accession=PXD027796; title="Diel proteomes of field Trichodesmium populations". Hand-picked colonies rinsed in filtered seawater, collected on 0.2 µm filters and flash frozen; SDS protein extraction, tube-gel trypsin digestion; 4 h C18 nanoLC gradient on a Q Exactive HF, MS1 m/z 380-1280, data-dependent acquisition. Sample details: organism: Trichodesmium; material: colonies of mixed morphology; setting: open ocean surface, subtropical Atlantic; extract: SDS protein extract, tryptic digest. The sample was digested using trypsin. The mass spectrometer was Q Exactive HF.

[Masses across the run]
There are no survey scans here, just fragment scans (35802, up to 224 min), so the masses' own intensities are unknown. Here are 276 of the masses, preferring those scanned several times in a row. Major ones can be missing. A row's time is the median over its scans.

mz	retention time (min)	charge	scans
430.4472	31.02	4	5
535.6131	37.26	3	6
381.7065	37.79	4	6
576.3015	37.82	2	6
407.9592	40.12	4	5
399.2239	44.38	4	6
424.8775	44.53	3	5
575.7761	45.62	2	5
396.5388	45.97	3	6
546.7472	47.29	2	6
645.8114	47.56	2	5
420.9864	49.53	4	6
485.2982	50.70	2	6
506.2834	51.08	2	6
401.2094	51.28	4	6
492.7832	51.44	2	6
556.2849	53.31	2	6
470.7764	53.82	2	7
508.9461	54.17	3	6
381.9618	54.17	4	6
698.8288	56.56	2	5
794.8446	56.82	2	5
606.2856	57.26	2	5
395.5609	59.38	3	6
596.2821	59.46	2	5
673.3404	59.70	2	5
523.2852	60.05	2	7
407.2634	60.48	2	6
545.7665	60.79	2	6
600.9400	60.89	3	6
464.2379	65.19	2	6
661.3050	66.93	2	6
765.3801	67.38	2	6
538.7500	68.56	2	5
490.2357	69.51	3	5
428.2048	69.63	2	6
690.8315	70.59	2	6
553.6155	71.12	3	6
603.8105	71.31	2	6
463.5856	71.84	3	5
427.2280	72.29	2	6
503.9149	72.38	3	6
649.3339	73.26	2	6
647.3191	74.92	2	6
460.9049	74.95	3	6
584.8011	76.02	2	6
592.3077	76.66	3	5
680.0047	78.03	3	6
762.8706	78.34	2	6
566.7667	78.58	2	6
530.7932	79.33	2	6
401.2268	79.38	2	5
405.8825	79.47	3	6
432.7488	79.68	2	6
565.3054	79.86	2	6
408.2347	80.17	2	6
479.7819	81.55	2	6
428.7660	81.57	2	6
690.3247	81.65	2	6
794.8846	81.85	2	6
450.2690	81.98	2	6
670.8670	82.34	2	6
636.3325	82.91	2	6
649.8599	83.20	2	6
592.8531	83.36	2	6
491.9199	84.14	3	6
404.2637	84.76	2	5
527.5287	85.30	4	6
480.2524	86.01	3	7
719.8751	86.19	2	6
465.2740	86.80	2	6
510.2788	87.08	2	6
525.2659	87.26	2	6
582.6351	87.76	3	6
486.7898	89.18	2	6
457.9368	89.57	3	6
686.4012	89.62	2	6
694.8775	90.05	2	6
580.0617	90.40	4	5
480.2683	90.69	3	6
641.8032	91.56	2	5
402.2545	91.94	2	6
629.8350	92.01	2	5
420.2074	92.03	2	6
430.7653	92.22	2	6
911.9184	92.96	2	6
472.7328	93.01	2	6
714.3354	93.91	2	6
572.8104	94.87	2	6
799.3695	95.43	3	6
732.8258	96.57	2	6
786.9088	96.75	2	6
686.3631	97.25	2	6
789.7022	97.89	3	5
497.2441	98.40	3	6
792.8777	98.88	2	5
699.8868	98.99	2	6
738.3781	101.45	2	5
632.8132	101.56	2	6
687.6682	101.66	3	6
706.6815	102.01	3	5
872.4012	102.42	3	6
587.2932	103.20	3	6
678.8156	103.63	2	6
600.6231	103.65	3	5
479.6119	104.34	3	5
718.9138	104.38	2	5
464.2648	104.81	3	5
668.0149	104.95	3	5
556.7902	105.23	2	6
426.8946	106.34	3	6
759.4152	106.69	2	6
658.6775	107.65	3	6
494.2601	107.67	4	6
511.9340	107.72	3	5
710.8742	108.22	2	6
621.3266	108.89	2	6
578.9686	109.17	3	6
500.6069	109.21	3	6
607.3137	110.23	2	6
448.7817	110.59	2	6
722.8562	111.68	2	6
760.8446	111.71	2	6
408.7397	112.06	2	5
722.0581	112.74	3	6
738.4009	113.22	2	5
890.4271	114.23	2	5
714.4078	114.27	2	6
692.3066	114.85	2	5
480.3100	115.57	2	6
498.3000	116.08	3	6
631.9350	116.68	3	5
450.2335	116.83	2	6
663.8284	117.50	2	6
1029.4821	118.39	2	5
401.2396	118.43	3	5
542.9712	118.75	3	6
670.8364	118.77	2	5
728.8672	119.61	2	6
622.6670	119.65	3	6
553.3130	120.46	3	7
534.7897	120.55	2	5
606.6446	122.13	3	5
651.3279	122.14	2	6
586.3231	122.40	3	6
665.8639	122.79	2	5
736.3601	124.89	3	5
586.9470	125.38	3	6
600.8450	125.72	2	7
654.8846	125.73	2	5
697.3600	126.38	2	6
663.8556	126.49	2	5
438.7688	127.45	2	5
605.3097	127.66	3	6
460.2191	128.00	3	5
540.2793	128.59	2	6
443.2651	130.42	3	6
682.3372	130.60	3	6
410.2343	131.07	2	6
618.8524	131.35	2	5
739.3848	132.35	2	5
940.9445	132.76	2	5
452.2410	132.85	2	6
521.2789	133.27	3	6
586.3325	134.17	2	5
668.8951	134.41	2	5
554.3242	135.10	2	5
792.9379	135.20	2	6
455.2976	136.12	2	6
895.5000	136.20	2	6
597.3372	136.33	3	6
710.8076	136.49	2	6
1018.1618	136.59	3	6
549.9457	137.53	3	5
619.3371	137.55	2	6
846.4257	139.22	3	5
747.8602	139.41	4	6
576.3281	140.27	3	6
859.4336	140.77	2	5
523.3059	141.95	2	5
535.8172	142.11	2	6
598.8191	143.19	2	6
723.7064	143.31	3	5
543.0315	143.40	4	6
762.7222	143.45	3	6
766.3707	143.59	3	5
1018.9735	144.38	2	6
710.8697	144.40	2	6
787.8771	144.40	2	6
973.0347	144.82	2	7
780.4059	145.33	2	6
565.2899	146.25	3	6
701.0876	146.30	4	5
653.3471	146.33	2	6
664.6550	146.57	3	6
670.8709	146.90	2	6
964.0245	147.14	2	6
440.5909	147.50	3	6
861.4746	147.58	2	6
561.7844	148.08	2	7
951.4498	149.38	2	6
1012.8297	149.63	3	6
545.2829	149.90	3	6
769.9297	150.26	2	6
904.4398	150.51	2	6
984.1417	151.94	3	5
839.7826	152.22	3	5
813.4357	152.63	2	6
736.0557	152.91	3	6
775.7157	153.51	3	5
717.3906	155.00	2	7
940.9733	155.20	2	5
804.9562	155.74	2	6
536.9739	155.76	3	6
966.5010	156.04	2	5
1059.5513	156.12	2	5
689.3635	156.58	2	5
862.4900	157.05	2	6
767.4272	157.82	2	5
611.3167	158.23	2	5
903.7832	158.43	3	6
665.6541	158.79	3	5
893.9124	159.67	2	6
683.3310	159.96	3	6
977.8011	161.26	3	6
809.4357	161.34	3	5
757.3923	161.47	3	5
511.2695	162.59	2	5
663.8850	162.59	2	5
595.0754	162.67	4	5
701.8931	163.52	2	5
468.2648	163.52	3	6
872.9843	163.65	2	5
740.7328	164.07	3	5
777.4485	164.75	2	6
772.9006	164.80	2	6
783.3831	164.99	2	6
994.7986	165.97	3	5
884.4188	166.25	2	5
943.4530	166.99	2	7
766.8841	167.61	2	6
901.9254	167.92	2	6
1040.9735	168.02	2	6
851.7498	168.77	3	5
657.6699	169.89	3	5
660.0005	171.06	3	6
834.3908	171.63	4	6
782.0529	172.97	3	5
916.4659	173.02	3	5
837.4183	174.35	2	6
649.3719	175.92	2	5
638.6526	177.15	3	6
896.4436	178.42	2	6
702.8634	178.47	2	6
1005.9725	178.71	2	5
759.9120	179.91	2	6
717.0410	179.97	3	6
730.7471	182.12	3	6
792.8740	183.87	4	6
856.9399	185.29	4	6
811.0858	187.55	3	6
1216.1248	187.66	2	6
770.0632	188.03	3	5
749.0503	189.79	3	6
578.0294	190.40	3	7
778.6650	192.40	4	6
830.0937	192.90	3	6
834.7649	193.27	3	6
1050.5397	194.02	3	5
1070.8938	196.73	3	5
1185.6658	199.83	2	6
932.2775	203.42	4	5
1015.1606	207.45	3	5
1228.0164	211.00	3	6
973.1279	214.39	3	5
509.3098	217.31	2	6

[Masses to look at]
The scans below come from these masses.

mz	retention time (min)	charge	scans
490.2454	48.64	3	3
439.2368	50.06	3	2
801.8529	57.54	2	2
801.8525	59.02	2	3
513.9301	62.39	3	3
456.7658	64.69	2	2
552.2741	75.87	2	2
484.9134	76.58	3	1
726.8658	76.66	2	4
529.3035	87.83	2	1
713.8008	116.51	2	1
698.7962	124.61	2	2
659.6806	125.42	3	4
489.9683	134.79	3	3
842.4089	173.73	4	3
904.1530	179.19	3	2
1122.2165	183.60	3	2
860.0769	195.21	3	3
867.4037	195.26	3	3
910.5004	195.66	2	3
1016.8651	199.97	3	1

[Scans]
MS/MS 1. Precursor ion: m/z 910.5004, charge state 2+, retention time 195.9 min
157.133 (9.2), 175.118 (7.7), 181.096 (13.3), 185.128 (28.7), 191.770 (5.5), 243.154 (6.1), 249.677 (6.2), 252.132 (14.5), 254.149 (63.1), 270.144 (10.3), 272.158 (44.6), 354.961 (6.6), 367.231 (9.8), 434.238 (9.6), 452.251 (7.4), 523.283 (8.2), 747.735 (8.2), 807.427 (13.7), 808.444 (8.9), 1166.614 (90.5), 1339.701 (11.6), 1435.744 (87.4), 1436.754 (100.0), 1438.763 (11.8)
ID: ALSLPTAPYVEALTFAR
P(correct): 85%
Peak identities: 1436.75 y13+ isotope | 1166.61 y10+ | 1435.74 y13+ | 254.15 b3-H2O+ | 272.16 b3+ | 185.13 b2+ | 252.13 int PTA-H2O | 807.43 y7+ | 270.14 int PTA | 367.23 b4-H2O+ | 157.13 a2+ | 175.12 y1+

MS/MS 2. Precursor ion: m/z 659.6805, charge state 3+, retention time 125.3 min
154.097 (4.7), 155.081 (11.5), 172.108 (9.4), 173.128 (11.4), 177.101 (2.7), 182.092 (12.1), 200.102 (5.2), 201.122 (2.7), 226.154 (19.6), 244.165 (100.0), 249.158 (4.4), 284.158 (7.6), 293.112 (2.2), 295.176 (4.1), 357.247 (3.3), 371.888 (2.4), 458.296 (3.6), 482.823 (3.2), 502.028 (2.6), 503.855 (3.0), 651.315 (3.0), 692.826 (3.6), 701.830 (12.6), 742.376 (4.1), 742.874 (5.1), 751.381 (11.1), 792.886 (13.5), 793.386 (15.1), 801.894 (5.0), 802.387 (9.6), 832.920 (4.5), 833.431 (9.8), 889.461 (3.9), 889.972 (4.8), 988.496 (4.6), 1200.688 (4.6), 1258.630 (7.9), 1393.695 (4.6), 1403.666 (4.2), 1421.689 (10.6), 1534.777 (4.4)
ID: QALYEND(me)RDSITVTIPK
P(correct): 10%
Could also be: QALYENDRD(me)SITVTIPK (prob. 10%); QALYENDR(me)DSITVTIPK (prob. 10%); QALYE(me)NDRDSITVTIPK (prob. 5%)
Same sequence; the site is what is uncertain.
Peak identities for the leading candidate: 244.17 y2+ | 226.15 y2-H2O+ | 701.83 b12-H2O++ | 182.09 b2-H2O+ | 173.13 int SI-CO | 751.38 y13++ | 802.39 b14-NH3++ | 172.11 a2+ | 200.10 b2+ | 742.87 y13-NH3++ | 801.89 b14-H2O++ | 832.92 y14++ | 742.38 y13-H2O++ | 295.18 b3-H2O+ | 889.46 y15++ | 458.30 y4+ | 357.25 y3+ | 651.32 b11-H2O++ | 201.12 int SI | 293.11 int YE

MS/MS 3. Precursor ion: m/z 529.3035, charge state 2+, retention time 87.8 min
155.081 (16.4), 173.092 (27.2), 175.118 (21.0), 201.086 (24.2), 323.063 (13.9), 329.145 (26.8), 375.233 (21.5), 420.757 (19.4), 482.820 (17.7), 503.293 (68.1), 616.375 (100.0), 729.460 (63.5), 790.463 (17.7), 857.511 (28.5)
ID: AEQLLQTVR
P(correct): 99%
Peak identities: 616.38 y5+ | 503.29 y4+ | 729.46 y6+ | 857.51 y7+ | 173.09 a2+ | 329.15 b3+ | 201.09 b2+ | 375.23 y3+ | 175.12 y1+

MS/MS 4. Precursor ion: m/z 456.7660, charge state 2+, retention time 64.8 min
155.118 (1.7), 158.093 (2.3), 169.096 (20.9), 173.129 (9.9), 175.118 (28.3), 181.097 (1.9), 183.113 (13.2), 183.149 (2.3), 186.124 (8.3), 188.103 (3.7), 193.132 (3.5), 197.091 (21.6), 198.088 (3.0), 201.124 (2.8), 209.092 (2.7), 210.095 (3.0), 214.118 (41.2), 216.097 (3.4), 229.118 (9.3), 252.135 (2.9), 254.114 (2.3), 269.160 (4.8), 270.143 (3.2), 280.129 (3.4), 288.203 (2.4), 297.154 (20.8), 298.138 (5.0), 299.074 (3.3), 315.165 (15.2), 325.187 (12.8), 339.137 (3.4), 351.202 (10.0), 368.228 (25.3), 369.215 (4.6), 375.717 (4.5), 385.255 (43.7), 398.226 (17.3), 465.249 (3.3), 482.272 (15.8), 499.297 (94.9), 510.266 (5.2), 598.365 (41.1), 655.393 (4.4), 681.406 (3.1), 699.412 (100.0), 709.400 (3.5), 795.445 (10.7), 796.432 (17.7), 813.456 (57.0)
ID: VNTVNPLR
P(correct): 99%
Peak identities: 699.41 y6+ | 499.30 y4+ | 813.46 y7+ | 385.26 y3+ | 214.12 b2+ | 598.37 y5+ | 175.12 y1+ | 368.23 y3-NH3+ | 197.09 b2-NH3+ | 297.15 b3-H2O+ | 796.43 y7-NH3+ | 398.23 y7-H2O++ | 482.27 y4-NH3+ | 315.17 b3+ | 183.11 int TV-H2O | 325.19 int NPL | 795.45 y7-H2O+ | 173.13 int TV-CO | 186.12 a2+ | 510.27 b5-H2O+ | 298.14 b3-NH3+ | 188.10 int NT-CO | 216.10 int NT | 681.41 y6-H2O+ | 198.09 int NT-H2O | 201.12 int TV | 288.20 y2+ | 158.09 y1-NH3+

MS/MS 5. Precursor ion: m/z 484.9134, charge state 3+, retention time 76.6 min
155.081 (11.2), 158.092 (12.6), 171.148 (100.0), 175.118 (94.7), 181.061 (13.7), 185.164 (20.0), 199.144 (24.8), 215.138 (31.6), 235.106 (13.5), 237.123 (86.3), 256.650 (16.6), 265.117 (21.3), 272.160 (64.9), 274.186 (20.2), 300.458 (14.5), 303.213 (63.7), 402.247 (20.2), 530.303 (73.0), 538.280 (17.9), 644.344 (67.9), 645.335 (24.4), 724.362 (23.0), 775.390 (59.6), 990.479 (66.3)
ID: VVTYSQMNQQVR
P(correct): 99%
Peak identities: 171.15 a2+ | 175.12 y1+ | 237.12 int TY-CO | 530.30 y4+ | 644.34 y5+ | 990.48 y8+ | 775.39 y6+ | 199.14 b2+ | 265.12 int TY | 402.25 y3+ | 274.19 y2+ | 158.09 y1-NH3+

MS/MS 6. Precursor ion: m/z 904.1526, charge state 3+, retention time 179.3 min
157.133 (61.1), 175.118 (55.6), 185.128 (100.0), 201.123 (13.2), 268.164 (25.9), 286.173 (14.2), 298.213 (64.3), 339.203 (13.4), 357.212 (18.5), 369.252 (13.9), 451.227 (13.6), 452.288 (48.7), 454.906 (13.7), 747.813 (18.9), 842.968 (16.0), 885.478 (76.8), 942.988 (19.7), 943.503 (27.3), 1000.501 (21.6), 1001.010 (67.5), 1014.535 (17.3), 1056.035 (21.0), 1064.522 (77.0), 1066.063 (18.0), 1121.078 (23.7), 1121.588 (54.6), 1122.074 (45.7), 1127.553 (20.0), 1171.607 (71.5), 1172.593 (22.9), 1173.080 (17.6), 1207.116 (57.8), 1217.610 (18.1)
ID: AIIATIQDDSPVLRPEMATSLALER
P(correct): 90%
Peak identities: 185.13 b2+ | 1064.52 y19++ | 885.48 y16++ | 1171.61 y21++ | 298.21 b3+ | 157.13 a2+ | 1207.12 y22++ | 175.12 y1+ | 1121.59 y20++ isotope | 452.29 b5-H2O+ | 268.16 int IAT-H2O | 1121.08 y20++ | 1000.50 y18++ | 1056.04 y19-NH3++ | 942.99 y17++ | 1217.61 y11+ | 286.17 int IAT | 369.25 b4+ | 201.12 int SL

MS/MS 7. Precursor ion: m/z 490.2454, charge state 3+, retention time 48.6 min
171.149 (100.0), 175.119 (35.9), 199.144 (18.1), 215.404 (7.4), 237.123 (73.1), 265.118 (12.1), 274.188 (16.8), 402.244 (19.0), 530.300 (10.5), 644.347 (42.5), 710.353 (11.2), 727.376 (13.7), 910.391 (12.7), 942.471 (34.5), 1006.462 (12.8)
Relative to scan 5, the neutral mass is about 16.00 Da heavier. Shared peaks include scan 5's b2+, y1+, y2+, y3+, y4+ and y5+. Moved by the same mass: that scan's y8+ to 1006.46.
ID: VVTYSQM(ox)NQQVR
P(correct): 99%
Peak identities: 171.15 a2+ | 237.12 int TY-CO | 644.35 y5+ | 175.12 y1+ | 942.47 y8-CH4SO+ | 402.24 y3+ | 199.14 b2+ | 274.19 y2+ | 1006.46 y8+ | 265.12 int TY | 530.30 y4+

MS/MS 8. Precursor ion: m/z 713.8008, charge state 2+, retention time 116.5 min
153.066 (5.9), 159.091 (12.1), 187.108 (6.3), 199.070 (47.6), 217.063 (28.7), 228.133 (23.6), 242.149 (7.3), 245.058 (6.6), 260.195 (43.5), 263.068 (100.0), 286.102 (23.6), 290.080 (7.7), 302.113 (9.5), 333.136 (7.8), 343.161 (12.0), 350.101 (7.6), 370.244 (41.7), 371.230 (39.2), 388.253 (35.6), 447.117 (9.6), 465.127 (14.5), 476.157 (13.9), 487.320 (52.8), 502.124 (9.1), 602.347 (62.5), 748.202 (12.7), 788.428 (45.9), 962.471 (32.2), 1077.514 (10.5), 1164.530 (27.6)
ID: M(ox)DSDC(pam)WDVQLK
P(correct): 90%
Peak identities: 263.07 b2+ | 602.35 y5+ | 487.32 y4+ | 199.07 b2-CH4SO+ | 788.43 y6+ | 260.20 y2+ | 370.24 y3-H2O+ | 371.23 y3-NH3+ | 388.25 y3+ | 962.47 y7+ | 1164.53 y9+ | 228.13 int VQ | 286.10 b3-CH4SO+ | 465.13 b4+ | 476.16 int DC(pam)W | 159.09 W immonium | 343.16 int DVQ | 447.12 b4-H2O+ | 302.11 int WD | 290.08 int DC(pam) | 350.10 b3+ | 242.15 int QL | 245.06 b2-H2O+

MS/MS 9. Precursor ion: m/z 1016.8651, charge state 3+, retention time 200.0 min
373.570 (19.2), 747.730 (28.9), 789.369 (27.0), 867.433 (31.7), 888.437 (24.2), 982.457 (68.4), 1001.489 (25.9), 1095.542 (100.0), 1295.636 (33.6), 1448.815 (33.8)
ID: VDLPSGGYVIIQPTEALTVIDVNSGSFTR
P(correct): 60%
Peak identities: 1095.54 y10+ | 982.46 y9+ | 1295.64 y12+ | 867.43 y8+ | 789.37 b8+ | 888.44 b9+

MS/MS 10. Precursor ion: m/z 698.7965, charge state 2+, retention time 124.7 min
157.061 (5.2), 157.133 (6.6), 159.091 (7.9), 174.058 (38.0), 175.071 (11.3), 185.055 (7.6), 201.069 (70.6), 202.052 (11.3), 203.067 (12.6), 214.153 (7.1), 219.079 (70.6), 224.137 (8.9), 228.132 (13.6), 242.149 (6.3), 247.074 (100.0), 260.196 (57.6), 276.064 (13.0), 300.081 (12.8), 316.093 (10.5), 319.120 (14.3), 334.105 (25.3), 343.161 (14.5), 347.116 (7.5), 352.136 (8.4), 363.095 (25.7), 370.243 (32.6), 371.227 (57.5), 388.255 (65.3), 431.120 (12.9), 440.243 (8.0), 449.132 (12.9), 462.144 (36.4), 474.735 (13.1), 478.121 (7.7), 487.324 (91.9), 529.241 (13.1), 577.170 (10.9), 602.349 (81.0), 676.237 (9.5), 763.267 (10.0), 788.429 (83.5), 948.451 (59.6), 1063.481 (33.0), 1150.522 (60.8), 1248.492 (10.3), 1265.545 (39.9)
Compared with scan 8, the neutral mass is about 30.01 Da lighter. Shared peaks include scan 8's y2+, y3+, y4+, y5+ and y6+.
ID: MDSDC(cam)WDVQLK
P(correct): 99%
Peak identities: 247.07 b2+ | 487.32 y4+ | 788.43 y6+ | 602.35 y5+ | 219.08 a2+ | 388.26 y3+ | 1150.52 y9+ | 948.45 y7+ | 260.20 y2+ | 371.23 y3-NH3+ | 1265.55 y10+ | 462.14 int DC(cam)W | 1063.48 y8+ | 370.24 y3-H2O+ | 363.10 int SDC(cam) | 334.11 b3+ | 343.16 int DVQ | 319.12 int C(cam)W-CO | 228.13 int VQ | 474.74 y7++ | 529.24 int WDVQ | 276.06 int DC(cam) | 431.12 b4-H2O+ | 449.13 b4+ | 203.07 int DS | 175.07 int DS-CO | 577.17 int DC(cam)WD | 316.09 b3-H2O+ | 159.09 W immonium | 478.12 int DSDC(cam) | 185.06 int DS-H2O | 347.12 int C(cam)W | 214.15 int QL-CO | 242.15 int QL

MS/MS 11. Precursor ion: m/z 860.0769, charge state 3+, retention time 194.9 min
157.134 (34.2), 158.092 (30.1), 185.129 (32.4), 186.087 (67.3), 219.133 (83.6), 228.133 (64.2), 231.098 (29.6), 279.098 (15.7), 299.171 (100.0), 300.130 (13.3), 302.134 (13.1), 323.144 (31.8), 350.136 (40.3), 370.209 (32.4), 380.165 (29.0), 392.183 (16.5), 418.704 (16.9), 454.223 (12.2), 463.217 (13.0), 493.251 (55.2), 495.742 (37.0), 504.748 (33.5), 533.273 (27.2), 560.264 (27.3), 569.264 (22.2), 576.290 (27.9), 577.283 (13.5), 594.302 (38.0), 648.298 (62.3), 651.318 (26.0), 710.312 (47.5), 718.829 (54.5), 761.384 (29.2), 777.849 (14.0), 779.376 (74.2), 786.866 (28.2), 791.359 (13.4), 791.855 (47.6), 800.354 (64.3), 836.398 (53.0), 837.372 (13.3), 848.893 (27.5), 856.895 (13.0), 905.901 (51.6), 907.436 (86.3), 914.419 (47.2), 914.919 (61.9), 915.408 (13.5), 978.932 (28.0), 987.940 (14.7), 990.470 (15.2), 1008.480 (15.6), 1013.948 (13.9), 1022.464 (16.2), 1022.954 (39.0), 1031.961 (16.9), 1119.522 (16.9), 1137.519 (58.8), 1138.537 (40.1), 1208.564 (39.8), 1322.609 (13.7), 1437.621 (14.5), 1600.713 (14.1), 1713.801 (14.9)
ID: ANHGITGQGATEANNYIDYAINALS
P(correct): 99%
Peak identities: 299.17 int AIN | 907.44 b10+ | 219.13 y2+ | 779.38 b8+ | 186.09 b2+ | 800.35 b16++ | 228.13 int IN | 914.92 b18++ isotope | 1137.52 b12+ | 493.25 b5+ | 718.83 b15++ | 836.40 b9+ | 905.90 b18-NH3++ | 791.86 b16-NH3++ | 710.31 b15-NH3++ | 914.42 b18++ | 350.14 int DYA | 1208.56 b13+ | 1022.95 b20-NH3++ | 594.30 b6+ | 495.74 b11-H2O++ | 157.13 int AI-CO | 504.75 b11++ | 185.13 int AI | 370.21 int AINA | 323.14 b3+ | 158.09 a2+ | 231.10 int TE | 380.17 b4+ | 576.29 b6-H2O+ | 560.26 b12-H2O++ | 651.32 b7+ | 569.26 b12++ | 418.70 b9++ | 1119.52 b12-H2O+ | 392.18 int YID | 1022.46 b20-H2O++ | 279.10 int DY | 1008.48 b11+ | 990.47 b11-H2O+ | 1322.61 b14+ | 791.36 b16-H2O++ | 300.13 int ANN | 302.13 int ATE | 463.22 int IDYA | 856.90 b17++ | 454.22 b10++

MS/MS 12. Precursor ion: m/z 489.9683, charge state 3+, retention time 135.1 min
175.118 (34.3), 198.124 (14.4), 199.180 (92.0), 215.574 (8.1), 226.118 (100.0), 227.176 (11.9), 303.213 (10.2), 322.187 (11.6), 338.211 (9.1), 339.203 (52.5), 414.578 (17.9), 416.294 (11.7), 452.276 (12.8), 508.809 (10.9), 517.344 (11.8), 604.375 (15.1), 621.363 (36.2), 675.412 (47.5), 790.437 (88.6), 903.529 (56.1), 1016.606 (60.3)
ID: ILPQLIDASTLKR
P(correct): 99%
Peak identities: 226.12 int PQ | 199.18 a2+ | 790.44 y7+ | 1016.61 y9+ | 903.53 y8+ | 339.20 int LPQ | 675.41 y6+ | 621.36 y11++ | 175.12 y1+ | 414.58 y11+++ | 604.38 y5+ | 198.12 int PQ-CO | 452.28 y12+++ | 227.18 b2+ | 517.34 y4+ | 416.29 y3+ | 508.81 y9++ | 303.21 y2+ | 338.21 y6++

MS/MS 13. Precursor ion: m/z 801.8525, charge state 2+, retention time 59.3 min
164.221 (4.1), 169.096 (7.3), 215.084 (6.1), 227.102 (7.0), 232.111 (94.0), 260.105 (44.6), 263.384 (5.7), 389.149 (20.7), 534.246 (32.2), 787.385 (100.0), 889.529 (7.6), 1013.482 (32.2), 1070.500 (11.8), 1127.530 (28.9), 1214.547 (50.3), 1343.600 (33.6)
ID: C(cam)VESGGPEPGVGC(cam)AGR(me)
P(correct): 35%
Peak identities: 787.39 y8+ | 232.11 a2+ | 1214.55 y13+ | 260.11 b2+ | 1343.60 y14+ | 1013.48 y10+ | 534.25 y5+ | 1127.53 y12+ | 389.15 b3+ | 1070.50 y11+ | 227.10 int PE

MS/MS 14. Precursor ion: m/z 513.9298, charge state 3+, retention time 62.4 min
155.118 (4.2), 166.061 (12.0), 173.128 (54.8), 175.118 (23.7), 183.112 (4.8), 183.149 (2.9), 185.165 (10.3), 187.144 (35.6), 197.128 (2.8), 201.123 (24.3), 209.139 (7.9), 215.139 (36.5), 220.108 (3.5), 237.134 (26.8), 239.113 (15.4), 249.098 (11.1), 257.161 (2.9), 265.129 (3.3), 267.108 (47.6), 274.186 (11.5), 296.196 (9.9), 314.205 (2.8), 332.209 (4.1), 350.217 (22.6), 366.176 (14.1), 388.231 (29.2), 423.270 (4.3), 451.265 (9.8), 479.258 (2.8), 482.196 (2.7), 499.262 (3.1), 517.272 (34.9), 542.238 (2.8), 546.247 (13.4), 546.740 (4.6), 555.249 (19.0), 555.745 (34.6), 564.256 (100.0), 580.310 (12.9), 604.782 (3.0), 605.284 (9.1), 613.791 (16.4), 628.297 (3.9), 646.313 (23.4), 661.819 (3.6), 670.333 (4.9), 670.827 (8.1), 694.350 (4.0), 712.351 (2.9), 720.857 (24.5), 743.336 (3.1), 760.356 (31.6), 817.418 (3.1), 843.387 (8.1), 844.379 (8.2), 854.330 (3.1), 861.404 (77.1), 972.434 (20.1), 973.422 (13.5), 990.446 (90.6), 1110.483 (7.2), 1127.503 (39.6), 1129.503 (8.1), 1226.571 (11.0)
ID: unidentified

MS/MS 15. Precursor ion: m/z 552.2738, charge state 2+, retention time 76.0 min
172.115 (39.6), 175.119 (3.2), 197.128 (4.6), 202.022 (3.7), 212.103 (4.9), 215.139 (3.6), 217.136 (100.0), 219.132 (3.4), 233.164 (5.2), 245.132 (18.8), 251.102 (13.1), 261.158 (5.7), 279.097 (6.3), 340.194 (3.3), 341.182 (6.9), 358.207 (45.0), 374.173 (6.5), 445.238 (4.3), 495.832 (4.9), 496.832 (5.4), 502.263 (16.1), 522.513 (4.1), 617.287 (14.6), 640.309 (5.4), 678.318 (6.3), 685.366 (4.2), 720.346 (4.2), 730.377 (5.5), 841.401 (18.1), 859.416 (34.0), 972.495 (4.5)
ID: MIEIDGSPNK
P(correct): 99%
Peak identities: 217.14 a2+ | 358.21 y3+ | 859.42 y8+ | 245.13 b2+ | 841.40 y8-H2O+ | 502.26 y5+ | 617.29 y6+ | 341.18 y3-NH3+ | 374.17 b3+ | 261.16 y2+ | 730.38 y7+ | 212.10 int PN | 972.50 y9+ | 445.24 y4+

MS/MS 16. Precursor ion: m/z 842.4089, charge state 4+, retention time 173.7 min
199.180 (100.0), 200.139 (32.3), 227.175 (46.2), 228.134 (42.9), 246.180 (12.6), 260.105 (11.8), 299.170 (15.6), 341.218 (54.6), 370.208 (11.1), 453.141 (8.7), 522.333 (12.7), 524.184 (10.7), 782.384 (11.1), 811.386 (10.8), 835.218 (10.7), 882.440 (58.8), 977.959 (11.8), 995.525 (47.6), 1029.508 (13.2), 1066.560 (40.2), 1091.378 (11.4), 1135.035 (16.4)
ID: LINLAAAEGHPSAVM(ox)DM(ox)SFANQALAC(cam)EYLVK
P(correct): 90%
Peak identities: 199.18 a2+ | 882.44 y7+ | 341.22 b3+ | 995.53 y8+ | 227.18 b2+ | 228.13 int IN | 1066.56 y9+ | 200.14 int IN-CO | 299.17 int NLA | 522.33 y4+ | 246.18 y2+ | 370.21 int NLAA | 524.18 int AC(cam)EY | 453.14 int C(cam)EY

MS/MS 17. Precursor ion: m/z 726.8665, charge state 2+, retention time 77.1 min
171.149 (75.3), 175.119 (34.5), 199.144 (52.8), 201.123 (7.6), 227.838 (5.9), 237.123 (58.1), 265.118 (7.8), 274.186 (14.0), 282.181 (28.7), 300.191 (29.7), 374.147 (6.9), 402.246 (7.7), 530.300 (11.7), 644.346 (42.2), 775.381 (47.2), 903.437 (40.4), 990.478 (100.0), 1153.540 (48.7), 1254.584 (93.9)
The same neutral mass as scan 5, in a different charge state and at about the same time. Recurring here: scan 5's b2+, y1+, y2+, y3+, y4+, y5+, y6+ and y8+.
ID: VVTYSQMNQQVR
P(correct): 99%
Peak identities: 990.48 y8+ | 1254.58 y10+ | 171.15 a2+ | 237.12 int TY-CO | 199.14 b2+ | 1153.54 y9+ | 775.38 y6+ | 644.35 y5+ | 903.44 y7+ | 175.12 y1+ | 300.19 b3+ | 282.18 b3-H2O+ | 274.19 y2+ | 530.30 y4+ | 265.12 int TY | 402.25 y3+ | 201.12 int VT | 374.15 int QMN

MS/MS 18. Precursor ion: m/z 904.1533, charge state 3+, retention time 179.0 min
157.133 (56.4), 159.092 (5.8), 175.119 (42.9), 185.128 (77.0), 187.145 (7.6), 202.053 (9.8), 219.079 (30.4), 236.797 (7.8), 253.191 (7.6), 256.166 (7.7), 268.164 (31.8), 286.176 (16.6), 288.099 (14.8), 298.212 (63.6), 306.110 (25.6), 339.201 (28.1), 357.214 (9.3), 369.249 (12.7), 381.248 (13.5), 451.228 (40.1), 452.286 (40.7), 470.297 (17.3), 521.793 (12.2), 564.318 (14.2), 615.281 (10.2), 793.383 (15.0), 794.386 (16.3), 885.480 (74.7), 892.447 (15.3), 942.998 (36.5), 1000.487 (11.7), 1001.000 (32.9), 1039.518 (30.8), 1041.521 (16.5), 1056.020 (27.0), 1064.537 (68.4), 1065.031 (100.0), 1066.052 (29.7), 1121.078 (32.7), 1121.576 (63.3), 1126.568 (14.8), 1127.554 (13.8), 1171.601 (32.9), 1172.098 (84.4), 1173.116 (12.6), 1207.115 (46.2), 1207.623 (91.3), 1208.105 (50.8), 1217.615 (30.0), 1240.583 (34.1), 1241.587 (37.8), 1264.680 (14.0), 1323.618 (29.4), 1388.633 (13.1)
Same precursor as scan 6 and at about the same time. The peaks in common include that scan's y1+, y11+, y16++, y17++, y19++, y20++, y21++ and y22++.
ID: AIIATIQDDSPVLRPEMATSLALER
P(correct): 90%
Peak identities: 1065.03 y19++ isotope | 1207.62 b12-NH3+ | 1172.10 y21++ isotope | 185.13 b2+ | 885.48 y16++ | 1064.54 y19++ | 298.21 b3+ | 1121.58 y20++ isotope | 157.13 a2+ | 1207.12 y22++ | 175.12 y1+ | 452.29 b5-H2O+ | 943.00 y17++ | 1171.60 y21++ | 1121.08 y20++ | 268.16 int IAT-H2O | 1217.62 y11+ | 1056.02 y19-NH3++ | 470.30 b5+ | 286.18 int IAT | 369.25 b4+

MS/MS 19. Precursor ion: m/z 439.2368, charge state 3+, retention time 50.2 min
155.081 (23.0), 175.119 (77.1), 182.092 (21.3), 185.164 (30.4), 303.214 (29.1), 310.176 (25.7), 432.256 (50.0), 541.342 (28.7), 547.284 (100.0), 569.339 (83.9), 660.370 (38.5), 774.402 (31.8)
ID: QAIQTNLDEKR
P(correct): 99%
Peak identities: 547.28 y4+ | 175.12 y1+ | 432.26 y3+ | 660.37 y5+ | 303.21 y2+ | 182.09 b2-H2O+

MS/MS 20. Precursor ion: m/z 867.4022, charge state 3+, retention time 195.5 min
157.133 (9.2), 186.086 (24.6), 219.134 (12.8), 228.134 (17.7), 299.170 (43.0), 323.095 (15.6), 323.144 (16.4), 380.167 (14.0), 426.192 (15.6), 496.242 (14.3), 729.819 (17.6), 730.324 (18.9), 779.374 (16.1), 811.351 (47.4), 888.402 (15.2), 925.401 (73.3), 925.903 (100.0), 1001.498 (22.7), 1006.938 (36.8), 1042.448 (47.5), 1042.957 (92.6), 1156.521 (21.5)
ID: ANHGITGQGATEANNYIDYAINALS with a sodium ion in place of a proton (+21.982 Da); the site is not settled
P(correct): 40%
Peak identities: 925.90 b18++ isotope | 1042.96 b20++ isotope | 925.40 b18++ | 1042.45 b20++ | 811.35 b16++ | 299.17 int AIN | 1006.94 b19++ | 186.09 b2+ | 730.32 b15++ isotope | 228.13 int IN | 729.82 b15++ | 323.14 b3+ | 779.37 b8+ | 380.17 b4+ | 219.13 y2+

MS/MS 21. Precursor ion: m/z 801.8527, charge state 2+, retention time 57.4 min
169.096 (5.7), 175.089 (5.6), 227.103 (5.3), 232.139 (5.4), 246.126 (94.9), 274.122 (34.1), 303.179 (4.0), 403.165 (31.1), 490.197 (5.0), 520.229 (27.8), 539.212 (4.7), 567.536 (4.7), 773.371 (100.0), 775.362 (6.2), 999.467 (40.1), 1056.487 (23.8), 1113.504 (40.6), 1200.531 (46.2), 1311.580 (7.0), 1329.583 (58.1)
ID: C(pam)VESGGPEPGVGC(cam)AGR
P(correct): 75%
Peak identities: 773.37 y8+ | 246.13 a2+ | 1329.58 y14+ | 1200.53 y13+ | 1113.50 y12+ | 999.47 y10+ | 274.12 b2+ | 403.17 b3+ | 520.23 y5+ | 1056.49 y11+ | 1311.58 y14-H2O+ | 232.14 y2+ | 227.10 int PE | 490.20 b4+ | 303.18 y3+

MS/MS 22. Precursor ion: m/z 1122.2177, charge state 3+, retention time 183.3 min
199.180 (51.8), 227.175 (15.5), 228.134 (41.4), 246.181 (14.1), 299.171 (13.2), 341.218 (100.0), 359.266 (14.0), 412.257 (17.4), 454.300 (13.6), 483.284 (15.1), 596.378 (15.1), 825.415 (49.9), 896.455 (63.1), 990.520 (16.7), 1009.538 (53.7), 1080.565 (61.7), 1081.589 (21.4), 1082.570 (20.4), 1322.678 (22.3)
ID: LINLAAAEGHPSAVM(ox)DMSFANQALAC(cam)E(me)YLVK
P(correct): 20%
Could also be: LINLAAAEGHPSAVMDM(ox)SFANQALAC(cam)E(me)YLVK (prob. 10%)
Same sequence; the site is what is uncertain.
Peak identities for the leading candidate: 341.22 b3+ | 896.46 y7+ | 1080.57 y9+ | 1009.54 y8+ | 199.18 a2+ | 825.42 y6+ | 228.13 int IN | 1322.68 y11+ | 412.26 int INLA | 990.52 b10+ | 227.18 b2+ | 596.38 b6+ | 246.18 y2+ | 359.27 y3+ | 454.30 b4+ | 299.17 int NLA

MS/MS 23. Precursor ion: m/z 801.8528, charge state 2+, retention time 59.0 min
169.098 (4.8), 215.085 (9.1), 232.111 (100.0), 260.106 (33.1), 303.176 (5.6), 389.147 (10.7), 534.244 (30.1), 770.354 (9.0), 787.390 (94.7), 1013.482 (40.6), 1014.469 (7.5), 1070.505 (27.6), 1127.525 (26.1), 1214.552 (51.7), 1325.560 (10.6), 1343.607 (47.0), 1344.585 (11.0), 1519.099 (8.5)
ID: C(cam)VESGGPEPGVGC(pam)AGR
P(correct): 70%
Peak identities: 232.11 a2+ | 787.39 y8+ | 1214.55 y13+ | 1343.61 y14+ | 1013.48 y10+ | 260.11 b2+ | 534.24 y5+ | 1070.51 y11+ | 1127.53 y12+ | 389.15 b3+ | 770.35 y8-NH3+ | 303.18 y3+

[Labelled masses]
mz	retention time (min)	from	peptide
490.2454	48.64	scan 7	VVTYSQM(ox)NQQVR
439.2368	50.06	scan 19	QAIQTNLDEKR
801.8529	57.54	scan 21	C(pam)VESGGPEPGVGC(cam)AGR (uncertain)
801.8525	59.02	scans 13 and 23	C(cam)VESGGPEPGVGC(pam)AGR (uncertain)
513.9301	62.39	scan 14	unknown
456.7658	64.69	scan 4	VNTVNPLR
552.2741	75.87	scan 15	MIEIDGSPNK
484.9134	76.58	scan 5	VVTYSQMNQQVR
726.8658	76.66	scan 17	VVTYSQMNQQVR
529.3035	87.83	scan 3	AEQLLQTVR
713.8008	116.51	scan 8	M(ox)DSDC(pam)WDVQLK
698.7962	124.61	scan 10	MDSDC(cam)WDVQLK
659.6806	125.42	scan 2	QALYEND(me)RDSITVTIPK (only a guess)
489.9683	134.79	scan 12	ILPQLIDASTLKR
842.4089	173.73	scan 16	LINLAAAEGHPSAVM(ox)DM(ox)SFANQALAC(cam)EYLVK
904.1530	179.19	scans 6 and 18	AIIATIQDDSPVLRPEMATSLALER
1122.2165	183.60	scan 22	LINLAAAEGHPSAVM(ox)DMSFANQALAC(cam)E(me)YLVK (only a guess)
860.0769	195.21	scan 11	ANHGITGQGATEANNYIDYAINALS
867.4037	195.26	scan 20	ANHGITGQGATEANNYIDYAINALS and a sodium ion in place of a proton (+21.982 Da), position not fixed by the fragments (only a guess)
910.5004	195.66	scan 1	ALSLPTAPYVEALTFAR
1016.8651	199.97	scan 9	VDLPSGGYVIIQPTEALTVIDVNSGSFTR (uncertain)